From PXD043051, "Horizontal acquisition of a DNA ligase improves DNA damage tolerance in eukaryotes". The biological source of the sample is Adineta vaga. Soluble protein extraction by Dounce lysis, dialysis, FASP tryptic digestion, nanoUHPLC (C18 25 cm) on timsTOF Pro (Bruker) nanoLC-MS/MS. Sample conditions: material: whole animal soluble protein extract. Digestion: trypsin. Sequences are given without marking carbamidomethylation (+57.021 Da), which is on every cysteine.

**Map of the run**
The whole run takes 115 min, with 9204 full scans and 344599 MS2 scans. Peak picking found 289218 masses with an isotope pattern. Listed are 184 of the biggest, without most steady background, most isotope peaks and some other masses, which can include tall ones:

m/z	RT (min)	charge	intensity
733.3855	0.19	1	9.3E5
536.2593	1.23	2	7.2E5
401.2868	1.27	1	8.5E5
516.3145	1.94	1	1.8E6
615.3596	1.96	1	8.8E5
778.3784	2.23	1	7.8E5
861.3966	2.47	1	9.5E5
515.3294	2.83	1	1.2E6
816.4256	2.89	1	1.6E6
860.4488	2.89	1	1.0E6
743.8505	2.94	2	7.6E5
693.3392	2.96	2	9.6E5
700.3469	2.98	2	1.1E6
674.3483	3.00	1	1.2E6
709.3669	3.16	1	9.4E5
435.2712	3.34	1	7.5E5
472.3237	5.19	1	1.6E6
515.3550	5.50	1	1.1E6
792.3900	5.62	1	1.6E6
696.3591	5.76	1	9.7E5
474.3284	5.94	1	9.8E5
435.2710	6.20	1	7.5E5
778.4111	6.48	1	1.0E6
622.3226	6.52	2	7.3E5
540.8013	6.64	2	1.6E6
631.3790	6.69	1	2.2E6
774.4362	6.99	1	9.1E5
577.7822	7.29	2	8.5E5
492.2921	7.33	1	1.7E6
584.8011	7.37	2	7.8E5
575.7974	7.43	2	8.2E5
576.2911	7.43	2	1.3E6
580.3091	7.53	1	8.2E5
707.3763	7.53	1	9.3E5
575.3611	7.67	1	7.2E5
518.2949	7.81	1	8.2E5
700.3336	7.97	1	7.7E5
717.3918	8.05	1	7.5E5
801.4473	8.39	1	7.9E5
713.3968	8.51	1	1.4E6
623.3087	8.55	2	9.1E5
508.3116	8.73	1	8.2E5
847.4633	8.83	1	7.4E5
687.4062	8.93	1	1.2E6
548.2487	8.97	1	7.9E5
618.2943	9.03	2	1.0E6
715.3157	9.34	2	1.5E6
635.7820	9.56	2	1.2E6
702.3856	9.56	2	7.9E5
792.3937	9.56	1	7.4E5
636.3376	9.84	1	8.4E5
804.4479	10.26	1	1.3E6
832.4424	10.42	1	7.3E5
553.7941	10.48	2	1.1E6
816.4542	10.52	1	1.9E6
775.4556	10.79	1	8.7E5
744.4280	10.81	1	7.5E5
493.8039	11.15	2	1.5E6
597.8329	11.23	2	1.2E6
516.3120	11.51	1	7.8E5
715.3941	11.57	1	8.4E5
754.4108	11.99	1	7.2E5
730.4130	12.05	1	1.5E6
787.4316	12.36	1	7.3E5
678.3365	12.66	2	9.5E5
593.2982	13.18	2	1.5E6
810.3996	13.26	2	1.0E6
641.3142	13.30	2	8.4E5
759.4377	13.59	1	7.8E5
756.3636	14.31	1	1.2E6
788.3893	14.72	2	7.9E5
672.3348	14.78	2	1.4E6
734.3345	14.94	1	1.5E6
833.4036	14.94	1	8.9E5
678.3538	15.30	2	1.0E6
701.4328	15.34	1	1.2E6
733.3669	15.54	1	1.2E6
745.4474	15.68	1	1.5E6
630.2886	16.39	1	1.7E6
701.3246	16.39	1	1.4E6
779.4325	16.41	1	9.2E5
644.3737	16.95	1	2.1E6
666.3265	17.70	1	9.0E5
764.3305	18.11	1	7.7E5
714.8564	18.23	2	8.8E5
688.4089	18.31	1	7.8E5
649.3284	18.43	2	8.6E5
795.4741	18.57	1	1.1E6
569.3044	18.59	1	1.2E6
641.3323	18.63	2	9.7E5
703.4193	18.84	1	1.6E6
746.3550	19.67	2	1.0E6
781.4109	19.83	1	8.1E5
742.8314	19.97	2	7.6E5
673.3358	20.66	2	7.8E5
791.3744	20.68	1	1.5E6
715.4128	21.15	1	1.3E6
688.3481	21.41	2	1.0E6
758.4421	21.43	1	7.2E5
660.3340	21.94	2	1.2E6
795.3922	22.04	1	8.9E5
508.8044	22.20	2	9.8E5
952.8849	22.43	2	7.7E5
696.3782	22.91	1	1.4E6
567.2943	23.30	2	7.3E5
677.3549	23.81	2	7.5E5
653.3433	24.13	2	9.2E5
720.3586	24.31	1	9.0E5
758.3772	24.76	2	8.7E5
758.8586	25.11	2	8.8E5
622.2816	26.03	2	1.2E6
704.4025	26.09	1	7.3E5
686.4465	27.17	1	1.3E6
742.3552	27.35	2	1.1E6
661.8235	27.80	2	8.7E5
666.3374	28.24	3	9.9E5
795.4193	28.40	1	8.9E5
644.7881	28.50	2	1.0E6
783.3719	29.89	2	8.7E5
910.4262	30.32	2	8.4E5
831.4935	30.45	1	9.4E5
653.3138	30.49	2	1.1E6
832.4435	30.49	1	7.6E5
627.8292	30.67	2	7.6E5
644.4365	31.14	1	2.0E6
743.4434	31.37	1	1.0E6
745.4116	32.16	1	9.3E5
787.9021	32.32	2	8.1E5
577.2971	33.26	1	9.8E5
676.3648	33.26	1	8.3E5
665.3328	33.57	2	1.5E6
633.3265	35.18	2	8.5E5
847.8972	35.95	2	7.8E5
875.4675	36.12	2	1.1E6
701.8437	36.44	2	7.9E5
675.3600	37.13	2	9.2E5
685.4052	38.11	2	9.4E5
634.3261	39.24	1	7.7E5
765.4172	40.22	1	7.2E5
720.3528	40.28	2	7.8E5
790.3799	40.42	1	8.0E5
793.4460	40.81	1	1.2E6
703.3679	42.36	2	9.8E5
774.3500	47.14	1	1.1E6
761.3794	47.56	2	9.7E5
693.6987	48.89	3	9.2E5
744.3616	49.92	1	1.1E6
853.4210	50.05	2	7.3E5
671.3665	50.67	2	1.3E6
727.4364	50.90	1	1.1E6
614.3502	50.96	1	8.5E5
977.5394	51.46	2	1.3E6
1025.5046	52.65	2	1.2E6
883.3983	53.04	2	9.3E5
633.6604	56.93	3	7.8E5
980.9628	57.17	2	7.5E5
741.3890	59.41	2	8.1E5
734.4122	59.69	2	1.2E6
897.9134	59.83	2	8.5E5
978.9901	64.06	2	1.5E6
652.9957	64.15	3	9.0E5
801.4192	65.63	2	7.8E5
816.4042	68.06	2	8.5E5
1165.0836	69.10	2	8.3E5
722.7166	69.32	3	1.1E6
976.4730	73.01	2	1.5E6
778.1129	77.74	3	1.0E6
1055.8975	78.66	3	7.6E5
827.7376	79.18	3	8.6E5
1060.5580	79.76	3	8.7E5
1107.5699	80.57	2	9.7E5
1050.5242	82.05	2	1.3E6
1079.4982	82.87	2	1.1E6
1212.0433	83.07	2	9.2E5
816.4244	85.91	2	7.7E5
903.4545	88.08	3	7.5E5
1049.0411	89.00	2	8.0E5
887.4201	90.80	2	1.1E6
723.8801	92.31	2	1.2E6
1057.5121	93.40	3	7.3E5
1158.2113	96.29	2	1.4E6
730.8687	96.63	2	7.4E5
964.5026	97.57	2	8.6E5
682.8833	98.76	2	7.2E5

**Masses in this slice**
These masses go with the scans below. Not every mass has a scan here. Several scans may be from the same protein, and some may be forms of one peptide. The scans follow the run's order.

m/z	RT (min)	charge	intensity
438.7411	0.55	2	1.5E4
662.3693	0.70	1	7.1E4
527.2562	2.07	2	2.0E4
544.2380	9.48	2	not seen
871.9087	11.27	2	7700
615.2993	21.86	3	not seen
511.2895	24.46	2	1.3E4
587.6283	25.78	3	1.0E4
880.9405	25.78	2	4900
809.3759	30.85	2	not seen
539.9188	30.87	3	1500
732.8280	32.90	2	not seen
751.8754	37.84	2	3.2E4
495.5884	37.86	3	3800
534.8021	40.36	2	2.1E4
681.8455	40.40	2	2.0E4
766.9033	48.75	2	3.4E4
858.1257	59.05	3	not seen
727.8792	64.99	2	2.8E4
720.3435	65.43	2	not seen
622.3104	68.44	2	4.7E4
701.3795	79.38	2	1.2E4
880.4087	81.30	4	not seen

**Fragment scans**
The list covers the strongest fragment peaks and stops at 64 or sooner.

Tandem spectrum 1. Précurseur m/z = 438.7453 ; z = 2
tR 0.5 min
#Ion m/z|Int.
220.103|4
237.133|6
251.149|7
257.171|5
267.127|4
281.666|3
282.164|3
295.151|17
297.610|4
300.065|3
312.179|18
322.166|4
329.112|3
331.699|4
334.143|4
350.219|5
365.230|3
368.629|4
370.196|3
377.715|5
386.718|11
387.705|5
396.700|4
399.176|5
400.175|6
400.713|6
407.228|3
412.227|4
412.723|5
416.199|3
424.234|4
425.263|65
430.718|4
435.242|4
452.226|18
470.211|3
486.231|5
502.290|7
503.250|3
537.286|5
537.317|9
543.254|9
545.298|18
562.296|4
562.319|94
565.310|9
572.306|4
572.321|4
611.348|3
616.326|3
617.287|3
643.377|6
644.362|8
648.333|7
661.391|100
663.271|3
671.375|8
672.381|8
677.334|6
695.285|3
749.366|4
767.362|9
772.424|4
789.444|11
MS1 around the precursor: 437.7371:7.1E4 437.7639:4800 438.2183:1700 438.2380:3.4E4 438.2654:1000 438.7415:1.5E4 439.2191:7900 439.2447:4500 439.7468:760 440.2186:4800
Call: SQVHLHR
Posterior probability: 98%
Protein: 3'-phosphate/5'-hydroxy nucleic acid ligase (XAT740_LOCUS2352, A0A813S1Y7, Adineta ricciae)
Peak labels: y5 = 661.39, y4 = 562.32, y3 = 425.26, y2 = 312.18, b4 = 452.23, y4-NH3 = 545.30, y2-NH3 = 295.15, y6-NH3++ = 386.72, y6 = 789.44, b5 = 565.31, a5 = 537.32, y5-NH3 = 644.36, internal HL = 251.15, internal VH = 237.13, internal VHL = 350.22, y6-NH3 = 772.42, a4 = 424.23, y4++ = 281.67

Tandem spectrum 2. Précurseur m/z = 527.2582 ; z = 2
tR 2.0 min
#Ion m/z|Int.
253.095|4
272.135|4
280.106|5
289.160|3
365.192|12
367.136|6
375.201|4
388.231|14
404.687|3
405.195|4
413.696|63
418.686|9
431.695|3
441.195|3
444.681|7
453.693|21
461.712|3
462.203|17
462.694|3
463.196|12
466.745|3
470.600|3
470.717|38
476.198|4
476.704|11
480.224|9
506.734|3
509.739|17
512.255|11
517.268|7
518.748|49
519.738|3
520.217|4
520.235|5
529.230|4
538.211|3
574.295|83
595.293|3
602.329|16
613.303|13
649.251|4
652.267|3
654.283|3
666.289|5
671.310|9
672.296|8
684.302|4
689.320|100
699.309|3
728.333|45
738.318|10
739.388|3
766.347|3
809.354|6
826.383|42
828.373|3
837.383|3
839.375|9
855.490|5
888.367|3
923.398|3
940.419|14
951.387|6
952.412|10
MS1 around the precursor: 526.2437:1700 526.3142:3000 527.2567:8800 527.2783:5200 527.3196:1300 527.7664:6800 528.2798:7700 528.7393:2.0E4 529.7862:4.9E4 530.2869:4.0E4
Call: INHDGEVNR
Posterior probability: 99%
Protein: 3'-phosphate/5'-hydroxy nucleic acid ligase (XAT740_LOCUS2352, A0A813S1Y7, Adineta ricciae)
Peak labels: y6 = 689.32, y5 = 574.30, y7++ = 413.70, p-NH3++ = 518.75, y7 = 826.38, y8++ = 470.72, b4-H2O = 462.20, y3 = 388.23, y8 = 940.42, b3 = 365.19, b4-NH3 = 463.20, y6-H2O = 671.31, b4 = 480.22, y6-NH3 = 672.30, y4 = 517.27, internal NHD = 367.14, y7-NH3 = 809.35, b6 = 666.29, b5-NH3 = 520.22, internal HD = 253.10, y2-NH3 = 272.14, b6-NH3 = 649.25, y7-H2O++ = 404.69, b8-NH3++ = 431.70, y8-H2O++ = 461.71, y8-NH3 = 923.40, y2 = 289.16

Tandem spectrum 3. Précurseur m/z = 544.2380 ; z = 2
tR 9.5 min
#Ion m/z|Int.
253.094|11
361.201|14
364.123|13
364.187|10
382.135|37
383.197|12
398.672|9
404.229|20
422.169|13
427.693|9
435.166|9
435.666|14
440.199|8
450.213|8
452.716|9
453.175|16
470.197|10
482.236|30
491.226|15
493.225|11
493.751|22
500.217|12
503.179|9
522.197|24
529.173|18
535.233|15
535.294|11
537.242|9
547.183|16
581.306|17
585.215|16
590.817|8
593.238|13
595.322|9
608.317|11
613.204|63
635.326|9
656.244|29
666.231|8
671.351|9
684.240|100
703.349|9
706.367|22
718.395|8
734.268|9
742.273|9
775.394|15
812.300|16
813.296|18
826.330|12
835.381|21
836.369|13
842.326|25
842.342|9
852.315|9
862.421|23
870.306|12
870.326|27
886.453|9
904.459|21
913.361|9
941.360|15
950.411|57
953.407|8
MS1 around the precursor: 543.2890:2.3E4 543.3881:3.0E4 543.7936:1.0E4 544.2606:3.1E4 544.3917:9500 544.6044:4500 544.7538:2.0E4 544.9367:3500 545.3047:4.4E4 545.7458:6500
Call: HDEACAWAK
Posterior probability: 99%
Protein: 3'-phosphate/5'-hydroxy nucleic acid ligase (XAT740_LOCUS2352, A0A813S1Y7, Adineta ricciae)
Peak labels: b6 = 684.24, b5 = 613.20, y8 = 950.41, b3 = 382.14, a6 = 656.24, b7 = 870.33, a7 = 842.33, y7 = 835.38, y3 = 404.23, b4 = 453.18, b8 = 941.36, p-H2O++ = 535.23, b7++ = 435.67, b3-H2O = 364.12, b2 = 253.09, b4-H2O = 435.17, b7-H2O = 852.32, a8 = 913.36, b6-H2O = 666.23

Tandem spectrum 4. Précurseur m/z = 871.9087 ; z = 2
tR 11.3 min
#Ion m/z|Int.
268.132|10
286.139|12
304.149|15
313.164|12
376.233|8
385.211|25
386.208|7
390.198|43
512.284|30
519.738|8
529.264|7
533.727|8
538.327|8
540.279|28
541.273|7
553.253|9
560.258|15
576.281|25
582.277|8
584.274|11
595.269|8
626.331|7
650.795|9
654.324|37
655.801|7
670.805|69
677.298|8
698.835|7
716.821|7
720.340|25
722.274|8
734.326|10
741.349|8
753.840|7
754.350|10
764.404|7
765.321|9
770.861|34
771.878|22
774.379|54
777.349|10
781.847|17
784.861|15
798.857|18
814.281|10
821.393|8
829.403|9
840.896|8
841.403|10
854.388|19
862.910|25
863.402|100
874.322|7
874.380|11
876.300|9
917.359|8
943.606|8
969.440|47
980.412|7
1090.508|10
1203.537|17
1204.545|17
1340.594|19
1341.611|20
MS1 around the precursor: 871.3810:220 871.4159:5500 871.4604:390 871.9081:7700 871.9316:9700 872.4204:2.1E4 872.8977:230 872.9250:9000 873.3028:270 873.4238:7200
Call: TTTVHNSNNPTWNEK
Posterior probability: 99%
Protein: C2 domain-containing protein (EDS130_LOCUS42283, A0A815SMR8, Adineta ricciae)
Peak labels: p-NH3++ = 863.40, y11++ = 670.81, y6 = 774.38, b9 = 969.44, y3 = 390.20, b6 = 654.32, y13++ = 770.86, a5 = 512.28, b5 = 540.28, y4 = 576.28, b4-H2O = 385.21, y12++ = 720.34, p-H2O++ = 862.91, y11 = 1340.59, b14++ = 798.86, y10 M+1 = 1204.55, y10 = 1203.54, b3 = 304.15, b3-H2O = 286.14, b11++ = 584.27, b13++ = 734.33, y14++ = 821.39, b7 = 741.35

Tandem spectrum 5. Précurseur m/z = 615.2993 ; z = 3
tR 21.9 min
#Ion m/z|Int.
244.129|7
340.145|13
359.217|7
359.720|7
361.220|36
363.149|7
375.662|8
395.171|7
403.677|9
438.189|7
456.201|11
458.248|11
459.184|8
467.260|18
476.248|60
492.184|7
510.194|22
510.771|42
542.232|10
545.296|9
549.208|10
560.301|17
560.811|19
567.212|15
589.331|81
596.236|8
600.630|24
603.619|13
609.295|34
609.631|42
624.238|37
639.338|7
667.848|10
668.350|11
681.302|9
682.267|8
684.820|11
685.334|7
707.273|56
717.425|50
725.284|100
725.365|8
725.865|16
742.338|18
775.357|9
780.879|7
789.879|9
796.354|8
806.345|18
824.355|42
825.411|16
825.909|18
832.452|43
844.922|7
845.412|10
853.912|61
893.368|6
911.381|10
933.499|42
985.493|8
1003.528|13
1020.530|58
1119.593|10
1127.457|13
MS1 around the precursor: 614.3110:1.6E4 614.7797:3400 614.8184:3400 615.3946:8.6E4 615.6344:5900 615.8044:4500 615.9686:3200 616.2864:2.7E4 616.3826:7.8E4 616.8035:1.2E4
Call: HGAEDGGTVSTDKIDVSR
Posterior probability: 75%
Peak labels: b8 = 725.28, y5 = 589.33, y17++ = 853.91, y4 = 476.25, y9 = 1020.53, b8-H2O = 707.27, y6 = 717.43, y7 = 832.45, b9 = 824.36, y9++ = 510.77, y8 = 933.50, p-NH3+++ = 609.63, b7 = 624.24, y3 = 361.22, p-H2O+++ = 609.30, b5 = 510.19, y16++ M+1 = 825.91, y8++ = 467.26, b15++ = 742.34, b9-H2O = 806.35, y10++ = 560.30, y16++ = 825.41, b6 = 567.21, b12 = 1127.46, y13++ M+1 = 668.35, y8-H2O++ = 458.25, b10++ = 456.20, b14++ = 684.82, b6-H2O = 549.21, y17-NH3++ = 845.41, b10 = 911.38, y10 = 1119.59, y13++ = 667.85, y15++ = 789.88, b9-H2O++ = 403.68, y14++ = 725.37, a9 = 796.35, y17-H2O++ = 844.92, b4 = 395.17, b5-H2O = 492.18, b8++ = 363.15, internal DK = 244.13, y12++ = 639.34, y15-H2O++ = 780.88, y6++ = 359.22, b10-H2O = 893.37

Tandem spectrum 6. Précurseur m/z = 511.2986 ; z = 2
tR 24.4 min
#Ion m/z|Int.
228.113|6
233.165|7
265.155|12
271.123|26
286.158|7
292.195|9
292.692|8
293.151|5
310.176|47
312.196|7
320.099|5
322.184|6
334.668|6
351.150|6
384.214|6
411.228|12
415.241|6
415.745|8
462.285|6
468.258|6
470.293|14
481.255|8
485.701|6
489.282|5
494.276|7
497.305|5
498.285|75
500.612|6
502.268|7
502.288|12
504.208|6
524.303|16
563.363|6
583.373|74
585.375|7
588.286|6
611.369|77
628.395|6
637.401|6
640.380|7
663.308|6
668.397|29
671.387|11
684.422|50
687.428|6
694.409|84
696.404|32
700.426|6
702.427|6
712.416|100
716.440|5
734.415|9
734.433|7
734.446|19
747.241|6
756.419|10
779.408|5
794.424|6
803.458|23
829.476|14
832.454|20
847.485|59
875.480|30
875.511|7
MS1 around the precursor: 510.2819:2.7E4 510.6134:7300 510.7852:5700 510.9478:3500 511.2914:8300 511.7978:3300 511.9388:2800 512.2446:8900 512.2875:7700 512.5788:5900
Call: MRPLITYK
Posterior probability: 98%
Protein: 3'-phosphate/5'-hydroxy nucleic acid ligase (XAT740_LOCUS2352, A0A813S1Y7, Adineta ricciae)
Peak labels: b6 = 712.42, b6-H2O = 694.41, b5 = 611.37, b4 = 498.29, a5 = 583.37, a7 = 847.49, a6 = 684.42, y2 = 310.18, b7 = 875.48, b2-NH3 = 271.12, y6 = 734.45, y4 = 524.30, a4 = 470.29, p-H2O++ = 502.29, y3 = 411.23, b4-NH3 = 481.26, y6-H2O = 716.44, y2-NH3 = 293.15

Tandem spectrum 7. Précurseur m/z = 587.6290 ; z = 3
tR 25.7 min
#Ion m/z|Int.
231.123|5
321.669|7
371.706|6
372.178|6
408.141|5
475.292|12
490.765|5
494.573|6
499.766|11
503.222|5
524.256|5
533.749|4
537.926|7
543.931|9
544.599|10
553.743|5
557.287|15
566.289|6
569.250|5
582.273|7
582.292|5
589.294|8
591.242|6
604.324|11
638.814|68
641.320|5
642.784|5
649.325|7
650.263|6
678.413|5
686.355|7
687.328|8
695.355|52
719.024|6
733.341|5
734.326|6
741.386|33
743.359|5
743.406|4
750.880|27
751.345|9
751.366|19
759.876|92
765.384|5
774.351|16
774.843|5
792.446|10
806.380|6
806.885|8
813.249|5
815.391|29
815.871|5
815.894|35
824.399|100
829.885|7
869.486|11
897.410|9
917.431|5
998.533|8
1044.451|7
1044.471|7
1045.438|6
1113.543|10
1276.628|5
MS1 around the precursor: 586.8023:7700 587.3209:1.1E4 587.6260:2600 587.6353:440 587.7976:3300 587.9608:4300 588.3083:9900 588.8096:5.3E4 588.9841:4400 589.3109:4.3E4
Call: IEELYDEKHEQLSK
Posterior probability: 99%
Protein: 3'-phosphate/5'-hydroxy nucleic acid ligase (XAT740_LOCUS2352, A0A813S1Y7, Adineta ricciae)
Peak labels: y13++ = 824.40, y12++ = 759.88, y10++ = 638.81, y11++ = 695.36, y13-NH3++ = 815.89, y6 = 741.39, y13-H2O++ = 815.39, y12-H2O++ = 750.88, y12-NH3++ = 751.37, y9++ = 557.29, y4 = 475.29, y7 = 869.49, y8++ = 499.77, y5 = 604.32, y9 = 1113.54, y8 = 998.53, y11-H2O++ = 686.36, b3 = 372.18, y8-H2O++ = 490.77, internal YDE = 408.14, y10 = 1276.63

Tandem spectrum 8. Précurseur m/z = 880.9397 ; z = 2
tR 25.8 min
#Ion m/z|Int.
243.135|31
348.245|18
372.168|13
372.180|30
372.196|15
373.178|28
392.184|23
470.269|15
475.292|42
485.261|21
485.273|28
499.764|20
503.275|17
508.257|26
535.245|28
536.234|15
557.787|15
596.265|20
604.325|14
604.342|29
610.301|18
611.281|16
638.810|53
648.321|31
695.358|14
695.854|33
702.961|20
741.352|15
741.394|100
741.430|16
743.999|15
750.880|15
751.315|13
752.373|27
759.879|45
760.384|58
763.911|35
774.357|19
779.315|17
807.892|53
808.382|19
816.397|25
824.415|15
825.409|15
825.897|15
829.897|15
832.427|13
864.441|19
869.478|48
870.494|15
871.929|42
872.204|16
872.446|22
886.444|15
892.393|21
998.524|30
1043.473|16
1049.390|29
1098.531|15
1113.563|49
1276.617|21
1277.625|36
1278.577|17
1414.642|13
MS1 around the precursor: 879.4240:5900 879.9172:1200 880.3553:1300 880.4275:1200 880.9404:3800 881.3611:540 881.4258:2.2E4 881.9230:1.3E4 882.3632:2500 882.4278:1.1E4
The same neutral mass as scan 7, at another charge and at about the same time. Recurring here: that scan's y7, y8, y8++, y9, y10, y10++, y11++ and y12++.
Call: IEELYDEKHEQLSK
Posterior probability: 99%
Protein: 3'-phosphate/5'-hydroxy nucleic acid ligase (XAT740_LOCUS2352, A0A813S1Y7, Adineta ricciae)
Peak labels: y6 = 741.39, y12++ M+1 = 760.38, b13++ = 807.89, y10++ = 638.81, y9 = 1113.56, y7 = 869.48, y12++ = 759.88, p-H2O++ = 871.93, y4 = 475.29, b2 = 243.14, b5 = 648.32, b3 = 372.18, y8 = 998.52, internal LYD = 392.18, b4 = 485.26, b7 = 892.39, y10 = 1276.62, y8++ = 499.76, internal YDEK = 536.23, y12-H2O++ = 750.88, y5 = 604.33, y11++ = 695.36, b11 = 1414.64

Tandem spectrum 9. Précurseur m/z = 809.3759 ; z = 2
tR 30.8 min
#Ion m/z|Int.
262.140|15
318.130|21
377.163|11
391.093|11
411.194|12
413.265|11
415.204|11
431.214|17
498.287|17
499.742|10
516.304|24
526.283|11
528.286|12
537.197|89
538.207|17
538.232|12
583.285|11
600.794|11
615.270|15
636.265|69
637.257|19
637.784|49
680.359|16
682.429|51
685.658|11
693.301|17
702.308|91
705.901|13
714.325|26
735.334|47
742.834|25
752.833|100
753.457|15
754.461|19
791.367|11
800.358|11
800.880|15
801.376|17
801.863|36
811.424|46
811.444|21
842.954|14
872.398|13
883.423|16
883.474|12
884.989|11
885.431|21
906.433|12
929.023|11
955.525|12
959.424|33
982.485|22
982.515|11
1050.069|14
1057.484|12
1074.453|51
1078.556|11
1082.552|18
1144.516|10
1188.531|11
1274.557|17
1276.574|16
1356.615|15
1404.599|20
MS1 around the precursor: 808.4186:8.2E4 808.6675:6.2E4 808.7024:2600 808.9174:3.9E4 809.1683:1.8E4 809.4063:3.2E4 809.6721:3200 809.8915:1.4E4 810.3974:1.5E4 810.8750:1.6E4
Call: ITESLDSHVVCDDK
Posterior probability: 99%
Protein: 3'-phosphate/5'-hydroxy nucleic acid ligase (XAT740_LOCUS2352, A0A813S1Y7, Adineta ricciae)
Peak labels: y13++ = 752.83, y12++ = 702.31, y4 = 537.20, y5 = 636.27, y9 = 1074.45, y11++ = 637.78, y6 = 735.33, y8 = 959.42, b9 = 982.49, internal TES = 318.13, y12-H2O++ = 693.30, y11 = 1274.56, b4 = 431.21, b8 = 883.42, y2 = 262.14, b12 = 1356.62, y7 = 872.40, internal CDD = 391.09, y3 = 377.16, b5-H2O = 526.28

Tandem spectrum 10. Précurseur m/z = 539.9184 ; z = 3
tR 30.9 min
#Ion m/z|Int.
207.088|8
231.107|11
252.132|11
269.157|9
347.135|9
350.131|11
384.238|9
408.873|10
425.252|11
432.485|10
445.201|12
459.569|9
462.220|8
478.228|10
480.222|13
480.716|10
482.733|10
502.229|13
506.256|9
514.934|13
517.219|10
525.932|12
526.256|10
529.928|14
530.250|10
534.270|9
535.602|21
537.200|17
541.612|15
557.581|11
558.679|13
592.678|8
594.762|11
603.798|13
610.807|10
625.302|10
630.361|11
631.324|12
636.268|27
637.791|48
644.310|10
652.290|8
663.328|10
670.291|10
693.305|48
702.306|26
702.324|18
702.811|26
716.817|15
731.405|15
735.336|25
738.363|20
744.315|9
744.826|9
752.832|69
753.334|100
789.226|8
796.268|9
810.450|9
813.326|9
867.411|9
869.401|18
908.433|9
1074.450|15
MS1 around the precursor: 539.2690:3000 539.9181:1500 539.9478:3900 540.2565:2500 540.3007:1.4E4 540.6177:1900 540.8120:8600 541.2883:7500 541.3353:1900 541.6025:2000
The same neutral mass as scan 9, in a different charge state and at about the same time. The peaks in common include that scan's y4, y5, y6, y9, y11++, y12++ and y13++.
Call: ITESLDSHVVCDDK
Posterior probability: 99%
Protein: 3'-phosphate/5'-hydroxy nucleic acid ligase (XAT740_LOCUS2352, A0A813S1Y7, Adineta ricciae)
Peak labels: y13++ M+1 = 753.33, y13++ = 752.83, y11++ = 637.79, y12-H2O++ = 693.31, y5 = 636.27, y12++ = 702.31, y12++ M+1 = 702.81, y6 = 735.34, y4 = 537.20, y9 = 1074.45, y13+++ = 502.23, y8++ = 480.22, b9-H2O++ = 482.73, y13-NH3++ = 744.32

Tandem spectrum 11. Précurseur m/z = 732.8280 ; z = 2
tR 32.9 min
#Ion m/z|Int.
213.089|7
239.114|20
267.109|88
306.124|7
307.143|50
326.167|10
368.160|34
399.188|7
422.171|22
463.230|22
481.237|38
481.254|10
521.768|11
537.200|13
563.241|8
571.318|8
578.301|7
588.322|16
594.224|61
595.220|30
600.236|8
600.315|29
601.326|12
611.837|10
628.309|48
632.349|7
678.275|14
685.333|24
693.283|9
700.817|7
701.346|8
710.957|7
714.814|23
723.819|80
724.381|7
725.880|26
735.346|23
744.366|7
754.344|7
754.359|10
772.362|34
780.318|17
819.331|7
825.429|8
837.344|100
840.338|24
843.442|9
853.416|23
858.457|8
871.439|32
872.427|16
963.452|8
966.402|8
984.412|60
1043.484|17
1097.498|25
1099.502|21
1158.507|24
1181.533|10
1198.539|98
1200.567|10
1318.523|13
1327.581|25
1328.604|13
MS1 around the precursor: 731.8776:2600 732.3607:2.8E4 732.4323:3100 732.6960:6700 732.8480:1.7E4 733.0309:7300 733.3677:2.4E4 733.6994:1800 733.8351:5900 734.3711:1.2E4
Call: HETLFGSVGDDCK
Posterior probability: 99%
Protein: 3'-phosphate/5'-hydroxy nucleic acid ligase (XAT740_LOCUS2352, A0A813S1Y7, Adineta ricciae)
Peak labels: y8 = 837.34, y11 = 1198.54, b2 = 267.11, p-H2O++ = 723.82, y5 = 594.22, y9 = 984.41, y2 = 307.14, b5 = 628.31, b4 = 481.24, b7 = 772.36, b3 = 368.16, b8 = 871.44, a5 = 600.32, y10 = 1097.50, y12 = 1327.58, b6 = 685.33, b11 = 1158.51, b8-H2O = 853.42, b4-H2O = 463.23, y3 = 422.17, a2 = 239.11, y7 = 780.32, b10 = 1043.48, b12 = 1318.52, y4 = 537.20, y11-NH3 = 1181.53, b7-H2O = 754.36, y6 = 693.28, a8 = 843.44, y9-H2O = 966.40, a7 = 744.37, y8-H2O = 819.33

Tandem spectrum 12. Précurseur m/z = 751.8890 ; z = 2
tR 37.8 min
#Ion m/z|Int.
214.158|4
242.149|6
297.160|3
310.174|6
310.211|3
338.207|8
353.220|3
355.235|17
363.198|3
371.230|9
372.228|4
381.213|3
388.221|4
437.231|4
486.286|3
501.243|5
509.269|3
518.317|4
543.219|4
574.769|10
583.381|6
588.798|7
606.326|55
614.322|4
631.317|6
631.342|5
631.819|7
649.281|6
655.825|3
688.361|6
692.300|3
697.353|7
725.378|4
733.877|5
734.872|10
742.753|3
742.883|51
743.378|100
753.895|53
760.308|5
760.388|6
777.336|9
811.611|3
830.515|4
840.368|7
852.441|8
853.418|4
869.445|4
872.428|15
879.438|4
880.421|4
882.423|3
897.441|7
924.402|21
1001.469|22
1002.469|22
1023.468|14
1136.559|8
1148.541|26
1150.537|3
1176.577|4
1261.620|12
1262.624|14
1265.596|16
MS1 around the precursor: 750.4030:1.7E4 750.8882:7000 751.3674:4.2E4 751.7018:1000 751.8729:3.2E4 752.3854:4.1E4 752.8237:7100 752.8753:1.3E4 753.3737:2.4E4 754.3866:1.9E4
Call: QLLFEEHPQAYK
Posterior probability: 99%
Protein: 3'-phosphate/5'-hydroxy nucleic acid ligase (XAT740_LOCUS2352, A0A813S1Y7, Adineta ricciae)
Peak labels: y6 = 743.38, y5 = 606.33, p-H2O++ = 742.88, y9 = 1148.54, y8 M+1 = 1002.47, y8 = 1001.47, b3 = 355.24, y7 = 872.43, y10 M+1 = 1262.62, y10 = 1261.62, y9++ = 574.77, b3-NH3 = 338.21, y10++ M+1 = 631.82, b7 = 897.44, b10-NH3++ = 588.80, b2 = 242.15, y10++ = 631.32, y2 = 310.17, b6 = 760.39, y8++ = 501.24, b5 = 631.34, a7 = 869.45, b10-NH3 = 1176.58, b7-NH3 = 880.42, a2 = 214.16, b5-NH3 = 614.32, b7-H2O = 879.44, internal FEEH = 543.22, y4 = 509.27, y3 = 381.21

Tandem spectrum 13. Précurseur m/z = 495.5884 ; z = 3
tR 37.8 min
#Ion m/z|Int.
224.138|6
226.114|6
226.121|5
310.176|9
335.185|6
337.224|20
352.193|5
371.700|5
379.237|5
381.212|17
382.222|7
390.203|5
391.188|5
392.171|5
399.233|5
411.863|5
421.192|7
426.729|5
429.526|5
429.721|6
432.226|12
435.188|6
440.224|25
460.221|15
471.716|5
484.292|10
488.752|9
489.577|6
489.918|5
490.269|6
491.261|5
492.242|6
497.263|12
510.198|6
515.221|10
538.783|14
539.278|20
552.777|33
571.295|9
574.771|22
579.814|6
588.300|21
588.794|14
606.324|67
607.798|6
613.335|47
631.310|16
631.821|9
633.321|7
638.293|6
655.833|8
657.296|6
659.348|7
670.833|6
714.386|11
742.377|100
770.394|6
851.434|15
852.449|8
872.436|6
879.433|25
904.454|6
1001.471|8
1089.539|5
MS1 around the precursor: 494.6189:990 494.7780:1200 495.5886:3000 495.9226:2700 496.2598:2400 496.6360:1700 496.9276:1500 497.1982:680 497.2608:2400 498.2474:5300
Call: not identified

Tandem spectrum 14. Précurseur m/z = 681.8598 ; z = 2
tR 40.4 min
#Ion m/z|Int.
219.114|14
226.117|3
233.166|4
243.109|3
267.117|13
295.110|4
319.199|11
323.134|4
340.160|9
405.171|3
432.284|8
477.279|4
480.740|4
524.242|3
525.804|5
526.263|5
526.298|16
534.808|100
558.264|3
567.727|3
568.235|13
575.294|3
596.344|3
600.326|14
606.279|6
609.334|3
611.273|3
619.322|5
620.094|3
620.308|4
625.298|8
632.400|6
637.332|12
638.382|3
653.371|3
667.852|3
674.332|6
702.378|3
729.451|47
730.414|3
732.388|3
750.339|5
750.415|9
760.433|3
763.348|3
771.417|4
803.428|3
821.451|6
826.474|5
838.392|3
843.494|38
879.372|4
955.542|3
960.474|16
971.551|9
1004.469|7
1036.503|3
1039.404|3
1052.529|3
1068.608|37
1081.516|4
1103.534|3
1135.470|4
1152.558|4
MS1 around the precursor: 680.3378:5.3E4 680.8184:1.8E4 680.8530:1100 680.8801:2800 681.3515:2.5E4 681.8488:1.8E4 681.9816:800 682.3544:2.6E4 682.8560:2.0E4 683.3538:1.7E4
Call: YMPQNPSLIATK
Posterior probability: 99%
Protein: 3'-phosphate/5'-hydroxy nucleic acid ligase (XAT740_LOCUS2352, A0A813S1Y7, Adineta ricciae)
Peak labels: y10++ = 534.81, y7 = 729.45, y8 = 843.49, y10 = 1068.61, y10-NH3++ = 526.30, y11++ = 600.33, a2 = 267.12, internal PQNPSL = 637.33, y3 = 319.20, y9 = 971.55, internal PQN = 340.16, y4 = 432.28, y6 = 632.40, y10-H2O++ = 525.80, y8-NH3 = 826.47, b2 = 295.11, y9-H2O++ = 477.28, internal QN = 243.11, internal PQ = 226.12

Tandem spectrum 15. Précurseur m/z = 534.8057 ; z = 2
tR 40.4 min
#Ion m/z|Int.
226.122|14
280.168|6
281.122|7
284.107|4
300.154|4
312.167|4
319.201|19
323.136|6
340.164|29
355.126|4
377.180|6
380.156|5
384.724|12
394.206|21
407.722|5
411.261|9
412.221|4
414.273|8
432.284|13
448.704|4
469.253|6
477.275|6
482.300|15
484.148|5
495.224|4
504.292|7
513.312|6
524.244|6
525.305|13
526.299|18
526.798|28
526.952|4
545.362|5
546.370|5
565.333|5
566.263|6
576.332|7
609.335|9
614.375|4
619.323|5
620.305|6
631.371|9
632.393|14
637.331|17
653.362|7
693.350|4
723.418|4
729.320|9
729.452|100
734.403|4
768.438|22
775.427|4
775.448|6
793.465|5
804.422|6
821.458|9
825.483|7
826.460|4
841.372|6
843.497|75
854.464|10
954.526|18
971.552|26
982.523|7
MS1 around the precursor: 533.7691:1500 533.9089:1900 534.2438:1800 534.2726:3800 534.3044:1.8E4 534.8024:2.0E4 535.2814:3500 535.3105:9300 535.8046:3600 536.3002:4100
Relative to scan 14, the neutral mass is about 294.11 Da lighter. Recurring here: that scan's y3, y4, y6, y7, y8 and y9.
Call: PQNPSLIATK
Posterior probability: 99%
Protein: 3'-phosphate/5'-hydroxy nucleic acid ligase (XAT740_LOCUS2352, A0A813S1Y7, Adineta ricciae)
Peak labels: y7 = 729.45, y8 = 843.50, b3 = 340.16, y9 = 971.55, y3 = 319.20, p-NH3++ = 526.30, y9-NH3 = 954.53, b6 = 637.33, internal PSLIA = 482.30, b2 = 226.12, y6 = 632.39, y4 = 432.28, b8 = 821.46, internal PSLI = 411.26, a6 = 609.34, y4-H2O = 414.27, y8-H2O = 825.48, b5 = 524.24, b3-NH3 = 323.14, b8-NH3 = 804.42, b6-NH3 = 620.31, y9-H2O++ = 477.28, b6-H2O = 619.32, y5 = 545.36, internal NPSL = 412.22, a3 = 312.17, y6-H2O = 614.38, y8-NH3 = 826.46

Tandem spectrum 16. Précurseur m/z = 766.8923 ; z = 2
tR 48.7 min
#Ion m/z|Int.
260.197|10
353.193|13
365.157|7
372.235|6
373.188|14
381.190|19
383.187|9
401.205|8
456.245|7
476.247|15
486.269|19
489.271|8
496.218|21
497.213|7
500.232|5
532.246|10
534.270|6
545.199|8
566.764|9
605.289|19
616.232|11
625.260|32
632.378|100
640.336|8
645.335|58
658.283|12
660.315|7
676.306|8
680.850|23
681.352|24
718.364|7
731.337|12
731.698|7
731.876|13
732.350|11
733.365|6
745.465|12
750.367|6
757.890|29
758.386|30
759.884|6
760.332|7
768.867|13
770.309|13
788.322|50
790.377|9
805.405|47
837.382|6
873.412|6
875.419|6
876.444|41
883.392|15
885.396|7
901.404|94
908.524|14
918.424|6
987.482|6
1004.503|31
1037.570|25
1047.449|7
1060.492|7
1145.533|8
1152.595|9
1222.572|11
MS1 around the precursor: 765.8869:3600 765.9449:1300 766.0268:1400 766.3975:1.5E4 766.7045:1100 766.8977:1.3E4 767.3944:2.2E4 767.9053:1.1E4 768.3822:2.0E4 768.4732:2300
Call: ATAHDEYIPFQIK
Posterior probability: 99%
Protein: Malectin domain-containing protein (IZO911_LOCUS23876, A0A814Q8G7, Adineta steineri)
Peak labels: y5 = 632.38, b8 = 901.40, y10++ = 645.34, b7 = 788.32, b6 = 625.26, p-NH3++ = 758.39, p-H2O++ = 757.89, y8 = 1037.57, y11++ M+1 = 681.35, y11++ = 680.85, b5 = 496.22, internal IPFQ = 486.27, b4 = 381.19, b8-H2O = 883.39, y7 = 908.52, internal PFQ = 373.19, a4 = 353.19, b7-H2O = 770.31, y6 = 745.47, y2 = 260.20, y9 = 1152.60, b10 = 1145.53, internal HDEY = 545.20, a7 = 760.33, a8 = 873.41

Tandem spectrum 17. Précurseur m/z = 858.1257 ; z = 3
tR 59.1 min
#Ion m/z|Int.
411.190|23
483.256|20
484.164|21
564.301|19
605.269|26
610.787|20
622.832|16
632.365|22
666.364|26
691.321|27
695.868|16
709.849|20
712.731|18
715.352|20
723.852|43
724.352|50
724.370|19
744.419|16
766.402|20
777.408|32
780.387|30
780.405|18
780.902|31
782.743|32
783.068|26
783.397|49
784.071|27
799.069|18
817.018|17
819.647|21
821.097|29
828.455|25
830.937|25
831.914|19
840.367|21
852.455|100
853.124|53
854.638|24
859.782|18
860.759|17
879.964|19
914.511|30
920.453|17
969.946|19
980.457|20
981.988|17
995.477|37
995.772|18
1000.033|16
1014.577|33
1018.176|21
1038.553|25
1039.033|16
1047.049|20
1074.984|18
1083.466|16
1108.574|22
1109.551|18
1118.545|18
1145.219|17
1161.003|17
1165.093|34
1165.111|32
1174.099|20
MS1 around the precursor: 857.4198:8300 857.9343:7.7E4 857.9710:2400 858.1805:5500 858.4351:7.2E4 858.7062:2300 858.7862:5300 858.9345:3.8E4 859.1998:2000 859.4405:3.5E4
Call: LILGTHTSDEQNHLVVACVQIPK
Posterior probability: 90%
Protein: a variant or close relative of 3'-phosphate/5'-hydroxy nucleic acid ligase (XAT740_LOCUS2352, A0A813S1Y7, Adineta ricciae)
Peak labels: p-NH3+++ = 852.46, b13++ M+1 = 724.35, b13++ = 723.85, y21-NH3++ = 1165.09, b21++ = 1165.11, b14++ = 780.39, y8 = 914.51, y11++ = 632.37, b20++ = 1108.57, b13-NH3++ = 715.35, y6 = 744.42

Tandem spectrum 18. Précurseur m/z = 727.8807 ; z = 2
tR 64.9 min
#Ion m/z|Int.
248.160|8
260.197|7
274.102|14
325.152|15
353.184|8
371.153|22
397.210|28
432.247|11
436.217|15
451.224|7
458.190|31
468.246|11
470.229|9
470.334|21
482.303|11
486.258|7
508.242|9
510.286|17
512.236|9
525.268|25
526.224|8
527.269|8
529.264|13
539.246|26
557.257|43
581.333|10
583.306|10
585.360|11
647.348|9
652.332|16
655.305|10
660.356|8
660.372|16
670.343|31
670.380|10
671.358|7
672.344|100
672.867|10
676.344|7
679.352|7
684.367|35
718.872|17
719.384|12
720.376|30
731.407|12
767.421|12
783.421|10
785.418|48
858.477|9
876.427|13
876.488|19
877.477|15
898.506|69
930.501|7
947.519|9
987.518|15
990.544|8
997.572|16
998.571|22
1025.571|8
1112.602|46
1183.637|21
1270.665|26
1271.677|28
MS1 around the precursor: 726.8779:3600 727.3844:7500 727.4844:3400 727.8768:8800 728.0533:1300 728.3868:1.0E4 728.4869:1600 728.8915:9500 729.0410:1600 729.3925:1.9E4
Call: SPSADVLIFNYTK
Posterior probability: 99%
Protein: 3'-phosphate/5'-hydroxy nucleic acid ligase (XAT740_LOCUS2352, A0A813S1Y7, Adineta ricciae)
Peak labels: y5 = 672.34, y7 = 898.51, y6 = 785.42, y9 = 1112.60, b6 = 557.26, y12++ = 684.37, b5 = 458.19, b7 = 670.34, y11 M+1 = 1271.68, b6-H2O = 539.25, y11 = 1270.67, y4 = 525.27, y10 = 1183.64, p-H2O++ = 718.87, b7-H2O = 652.33, y8 = 997.57, b4-H2O = 325.15, internal SAD = 274.10, a6 = 529.26, y6-H2O = 767.42, b8 = 783.42, internal PSADVL = 583.31, y5-NH3 = 655.31, y4-NH3 = 508.24, internal PSADV = 470.23, y2 = 248.16, b9 = 930.50

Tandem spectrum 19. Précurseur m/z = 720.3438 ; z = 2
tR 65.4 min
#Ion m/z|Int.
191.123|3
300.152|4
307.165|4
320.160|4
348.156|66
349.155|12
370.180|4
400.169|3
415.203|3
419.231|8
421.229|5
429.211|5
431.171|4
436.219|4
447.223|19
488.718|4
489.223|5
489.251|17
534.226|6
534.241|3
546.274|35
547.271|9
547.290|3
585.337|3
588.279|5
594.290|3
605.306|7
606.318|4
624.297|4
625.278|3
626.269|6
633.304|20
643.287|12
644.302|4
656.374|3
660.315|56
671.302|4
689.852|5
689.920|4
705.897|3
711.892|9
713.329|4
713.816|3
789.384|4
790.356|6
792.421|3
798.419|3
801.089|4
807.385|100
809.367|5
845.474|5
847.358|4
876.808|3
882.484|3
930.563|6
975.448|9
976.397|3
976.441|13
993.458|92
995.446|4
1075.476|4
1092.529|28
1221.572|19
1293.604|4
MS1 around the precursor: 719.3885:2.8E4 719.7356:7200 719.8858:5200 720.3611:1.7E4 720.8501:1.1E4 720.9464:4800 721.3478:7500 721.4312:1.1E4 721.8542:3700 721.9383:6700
Call: FAEVWFNGPNMK
Posterior probability: 99%
Protein: Malectin domain-containing protein (IZO911_LOCUS23876, A0A814Q8G7, Adineta steineri)
Peak labels: y7 = 807.39, y8 = 993.46, b3 = 348.16, y6 = 660.32, y5 = 546.27, y9 = 1092.53, b5 = 633.30, b4 = 447.22, y10 = 1221.57, y4 = 489.25, y8-NH3 = 976.44, y6-NH3 = 643.29, internal VWFN = 547.27, a4 = 419.23, a5 = 605.31, y7-NH3 = 790.36, y8-NH3++ M+1 = 489.22, b4-H2O = 429.21, y8-NH3++ = 488.72, a3 = 320.16, internal GPNM = 400.17

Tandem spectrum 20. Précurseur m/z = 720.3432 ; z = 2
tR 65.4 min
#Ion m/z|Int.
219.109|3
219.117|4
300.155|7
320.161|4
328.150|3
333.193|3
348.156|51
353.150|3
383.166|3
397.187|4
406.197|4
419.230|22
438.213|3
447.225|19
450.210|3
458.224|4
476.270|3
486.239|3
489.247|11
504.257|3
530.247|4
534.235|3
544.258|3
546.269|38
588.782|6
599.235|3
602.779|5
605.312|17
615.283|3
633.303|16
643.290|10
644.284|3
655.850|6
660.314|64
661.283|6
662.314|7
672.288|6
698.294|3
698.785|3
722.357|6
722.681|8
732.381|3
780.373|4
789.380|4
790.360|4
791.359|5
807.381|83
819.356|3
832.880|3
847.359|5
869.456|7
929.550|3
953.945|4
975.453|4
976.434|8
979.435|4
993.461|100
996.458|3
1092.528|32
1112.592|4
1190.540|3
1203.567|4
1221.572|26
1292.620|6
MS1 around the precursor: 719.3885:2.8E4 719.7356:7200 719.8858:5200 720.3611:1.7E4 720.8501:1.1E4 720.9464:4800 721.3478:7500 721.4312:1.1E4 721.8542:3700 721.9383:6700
Same precursor as scan 19 and at about the same time. The peaks in common include scan 19's b5, y4, y5, y6, y7, y8, y9 and y10.
Call: FAEVWFNGPNMK
Posterior probability: 99%
Protein: Malectin domain-containing protein (IZO911_LOCUS23876, A0A814Q8G7, Adineta steineri)
Peak labels: y8 = 993.46, y7 = 807.38, y6 = 660.31, b3 = 348.16, y5 = 546.27, y9 = 1092.53, y10 = 1221.57, a4 = 419.23, b4 = 447.23, a5 = 605.31, b5 = 633.30, y4 = 489.25, y6-NH3 = 643.29, y8-NH3 = 976.43, internal AEV = 300.16, y11 = 1292.62, y10-NH3++ = 602.78, y10-H2O = 1203.57, y7-NH3 = 790.36, b6 = 780.37, a3 = 320.16, b2 = 219.11, internal NGPN = 383.17

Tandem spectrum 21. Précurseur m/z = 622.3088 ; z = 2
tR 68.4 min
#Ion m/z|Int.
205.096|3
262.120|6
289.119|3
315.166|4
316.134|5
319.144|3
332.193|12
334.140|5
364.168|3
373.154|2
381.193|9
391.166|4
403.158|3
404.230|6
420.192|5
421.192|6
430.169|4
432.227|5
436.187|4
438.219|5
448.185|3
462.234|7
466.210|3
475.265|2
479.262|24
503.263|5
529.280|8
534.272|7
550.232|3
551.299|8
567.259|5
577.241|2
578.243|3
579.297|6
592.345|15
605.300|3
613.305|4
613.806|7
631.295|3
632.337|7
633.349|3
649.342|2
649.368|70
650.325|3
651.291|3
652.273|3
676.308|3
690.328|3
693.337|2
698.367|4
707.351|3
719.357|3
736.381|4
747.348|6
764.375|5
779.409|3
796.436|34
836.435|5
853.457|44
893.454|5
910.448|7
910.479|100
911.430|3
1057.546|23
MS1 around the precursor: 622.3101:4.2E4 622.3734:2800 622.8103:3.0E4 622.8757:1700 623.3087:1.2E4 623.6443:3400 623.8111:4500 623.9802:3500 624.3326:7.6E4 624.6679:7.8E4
Call: GEFGGFGLFNAK
Posterior probability: 99%
Protein: a variant or close relative of 3'-phosphate/5'-hydroxy nucleic acid ligase (XAT740_LOCUS2352, A0A813S1Y7, Adineta ricciae)
Peak labels: y9 = 910.48, y6 = 649.37, y8 = 853.46, y7 = 796.44, y4 = 479.26, y10 = 1057.55, y5 = 592.35, y3 = 332.19, y10++ = 529.28, y6-NH3 = 632.34, y4-NH3 = 462.23, internal FN = 262.12, b8-H2O = 747.35, y9-NH3 = 893.45, internal GLFN = 432.23, b3 = 334.14, y8-NH3 = 836.44, y3-NH3 = 315.17, p-H2O++ = 613.31, b5-H2O = 430.17, b5 = 448.19, b7 = 652.27, y7-NH3 = 779.41, internal FG = 205.10, b4-H2O = 373.15, b6-H2O = 577.24

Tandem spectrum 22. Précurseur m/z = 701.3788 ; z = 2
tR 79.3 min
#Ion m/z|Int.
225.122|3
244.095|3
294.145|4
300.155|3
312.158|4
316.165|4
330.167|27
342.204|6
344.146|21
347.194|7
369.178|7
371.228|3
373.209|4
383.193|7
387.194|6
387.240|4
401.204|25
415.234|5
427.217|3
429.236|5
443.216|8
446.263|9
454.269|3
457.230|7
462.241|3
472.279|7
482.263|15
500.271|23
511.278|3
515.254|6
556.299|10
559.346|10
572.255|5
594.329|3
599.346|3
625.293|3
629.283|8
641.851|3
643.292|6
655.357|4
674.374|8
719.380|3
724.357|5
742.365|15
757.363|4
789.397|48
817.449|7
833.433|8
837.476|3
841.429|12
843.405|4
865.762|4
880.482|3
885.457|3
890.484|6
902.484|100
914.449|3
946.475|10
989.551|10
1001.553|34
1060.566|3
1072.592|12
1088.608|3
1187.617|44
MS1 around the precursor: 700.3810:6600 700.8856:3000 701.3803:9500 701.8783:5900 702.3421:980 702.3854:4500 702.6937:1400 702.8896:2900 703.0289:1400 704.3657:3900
Call: TIDAVIDDLVEAK
Posterior probability: 99%
Protein: 3'-phosphate/5'-hydroxy nucleic acid ligase (XAT740_LOCUS2352, A0A813S1Y7, Adineta ricciae)
Peak labels: y8 = 902.48, y7 = 789.40, y11 = 1187.62, y9 = 1001.55, b3 = 330.17, b4 = 401.20, b5 = 500.27, internal IDD = 344.15, b5-H2O = 482.26, y10 = 1072.59, y5 = 559.35, y4 = 446.26, y6 = 674.37, internal VIDD = 443.22, y3 = 347.19, a5 = 472.28, b4-H2O = 383.19, internal IDDL = 457.23, internal LVE = 342.20, y4-NH3 = 429.24, b8 = 843.41, b3-H2O = 312.16, a4 = 373.21, y12-H2O++ = 641.85, internal IDA = 300.16, y8-NH3 = 885.46

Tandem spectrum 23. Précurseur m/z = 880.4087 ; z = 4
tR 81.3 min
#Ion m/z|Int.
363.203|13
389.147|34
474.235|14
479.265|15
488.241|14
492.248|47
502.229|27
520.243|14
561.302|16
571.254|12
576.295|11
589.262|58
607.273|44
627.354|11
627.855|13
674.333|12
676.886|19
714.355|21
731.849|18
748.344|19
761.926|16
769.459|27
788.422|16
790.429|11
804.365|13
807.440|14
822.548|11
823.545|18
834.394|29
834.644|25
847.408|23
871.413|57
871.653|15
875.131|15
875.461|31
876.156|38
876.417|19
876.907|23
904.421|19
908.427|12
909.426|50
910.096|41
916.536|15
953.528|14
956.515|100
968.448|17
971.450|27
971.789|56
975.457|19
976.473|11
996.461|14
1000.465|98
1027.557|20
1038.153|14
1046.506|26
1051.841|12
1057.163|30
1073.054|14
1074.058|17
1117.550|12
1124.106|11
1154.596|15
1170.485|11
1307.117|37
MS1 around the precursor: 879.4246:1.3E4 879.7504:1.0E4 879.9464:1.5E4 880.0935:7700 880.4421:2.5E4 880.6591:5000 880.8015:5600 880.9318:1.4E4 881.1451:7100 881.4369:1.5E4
Call: EGYGLSWNPNASGHILSASDDHTICFWNIEK
Posterior probability: 90%
Protein: a variant or close relative of 3'-phosphate/5'-hydroxy nucleic acid ligase (XAT740_LOCUS2352, A0A813S1Y7, Adineta ricciae)
Peak labels: y26+++ = 1000.47, b6-H2O = 589.26, y23+++ = 871.41, y24+++ = 909.43, a5 = 492.25, b6 = 607.27, p-NH3++++ = 876.16, b4-H2O = 389.15, y28+++ = 1057.16, b19++ = 971.45, b5-H2O = 502.23, y11++ = 731.85, y16++ = 968.45, y7 = 996.46, b5 = 520.24, y27+++ = 1038.15, y10++ = 674.33

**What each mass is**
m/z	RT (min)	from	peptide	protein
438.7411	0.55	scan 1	SQVHLHR	3'-phosphate/5'-hydroxy nucleic acid ligase (A0A813S1Y7)
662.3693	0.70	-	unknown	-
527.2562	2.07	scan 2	INHDGEVNR	3'-phosphate/5'-hydroxy nucleic acid ligase (A0A813S1Y7)
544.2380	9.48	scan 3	HDEACAWAK	3'-phosphate/5'-hydroxy nucleic acid ligase (A0A813S1Y7)
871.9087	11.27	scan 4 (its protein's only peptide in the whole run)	TTTVHNSNNPTWNEK	C2 domain-containing protein (A0A815SMR8) (rests on one peptide)
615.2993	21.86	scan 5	HGAEDGGTVSTDKIDVSR (uncertain)	-
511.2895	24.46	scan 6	MRPLITYK	3'-phosphate/5'-hydroxy nucleic acid ligase (A0A813S1Y7)
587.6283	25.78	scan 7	IEELYDEKHEQLSK	3'-phosphate/5'-hydroxy nucleic acid ligase (A0A813S1Y7)
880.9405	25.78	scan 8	IEELYDEKHEQLSK	3'-phosphate/5'-hydroxy nucleic acid ligase (A0A813S1Y7)
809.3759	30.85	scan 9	ITESLDSHVVCDDK	3'-phosphate/5'-hydroxy nucleic acid ligase (A0A813S1Y7)
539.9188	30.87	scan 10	ITESLDSHVVCDDK	3'-phosphate/5'-hydroxy nucleic acid ligase (A0A813S1Y7)
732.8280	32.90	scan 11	HETLFGSVGDDCK	3'-phosphate/5'-hydroxy nucleic acid ligase (A0A813S1Y7)
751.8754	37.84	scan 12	QLLFEEHPQAYK	3'-phosphate/5'-hydroxy nucleic acid ligase (A0A813S1Y7)
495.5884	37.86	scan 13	unknown	-
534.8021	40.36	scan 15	PQNPSLIATK	3'-phosphate/5'-hydroxy nucleic acid ligase (A0A813S1Y7)
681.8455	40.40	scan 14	YMPQNPSLIATK	3'-phosphate/5'-hydroxy nucleic acid ligase (A0A813S1Y7)
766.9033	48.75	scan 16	ATAHDEYIPFQIK	Malectin domain-containing protein (A0A814Q8G7)
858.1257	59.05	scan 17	LILGTHTSDEQNHLVVACVQIPK	a variant or close relative of 3'-phosphate/5'-hydroxy nucleic acid ligase (A0A813S1Y7)
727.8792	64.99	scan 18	SPSADVLIFNYTK	3'-phosphate/5'-hydroxy nucleic acid ligase (A0A813S1Y7)
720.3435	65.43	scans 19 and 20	FAEVWFNGPNMK	Malectin domain-containing protein (A0A814Q8G7)
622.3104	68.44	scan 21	GEFGGFGLFNAK	a variant or close relative of 3'-phosphate/5'-hydroxy nucleic acid ligase (A0A813S1Y7)
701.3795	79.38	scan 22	TIDAVIDDLVEAK	3'-phosphate/5'-hydroxy nucleic acid ligase (A0A813S1Y7)
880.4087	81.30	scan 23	EGYGLSWNPNASGHILSASDDHTICFWNIEK	a variant or close relative of 3'-phosphate/5'-hydroxy nucleic acid ligase (A0A813S1Y7)

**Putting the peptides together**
- Scans 1, 2, 3, 6, 7, 8, 9, 10, 11, 12, 14, 15, 17, 18, 21, 22 and 23: 15 peptides of 3'-phosphate/5'-hydroxy nucleic acid ligase (XAT740_LOCUS2352, A0A813S1Y7, Adineta ricciae) or of its close relatives.
- Scans 16, 19 and 20: 2 peptides of Malectin domain-containing protein (IZO911_LOCUS23876, A0A814Q8G7, Adineta steineri). These scans cover residues 81-92 and 117-129 of its 250 residues.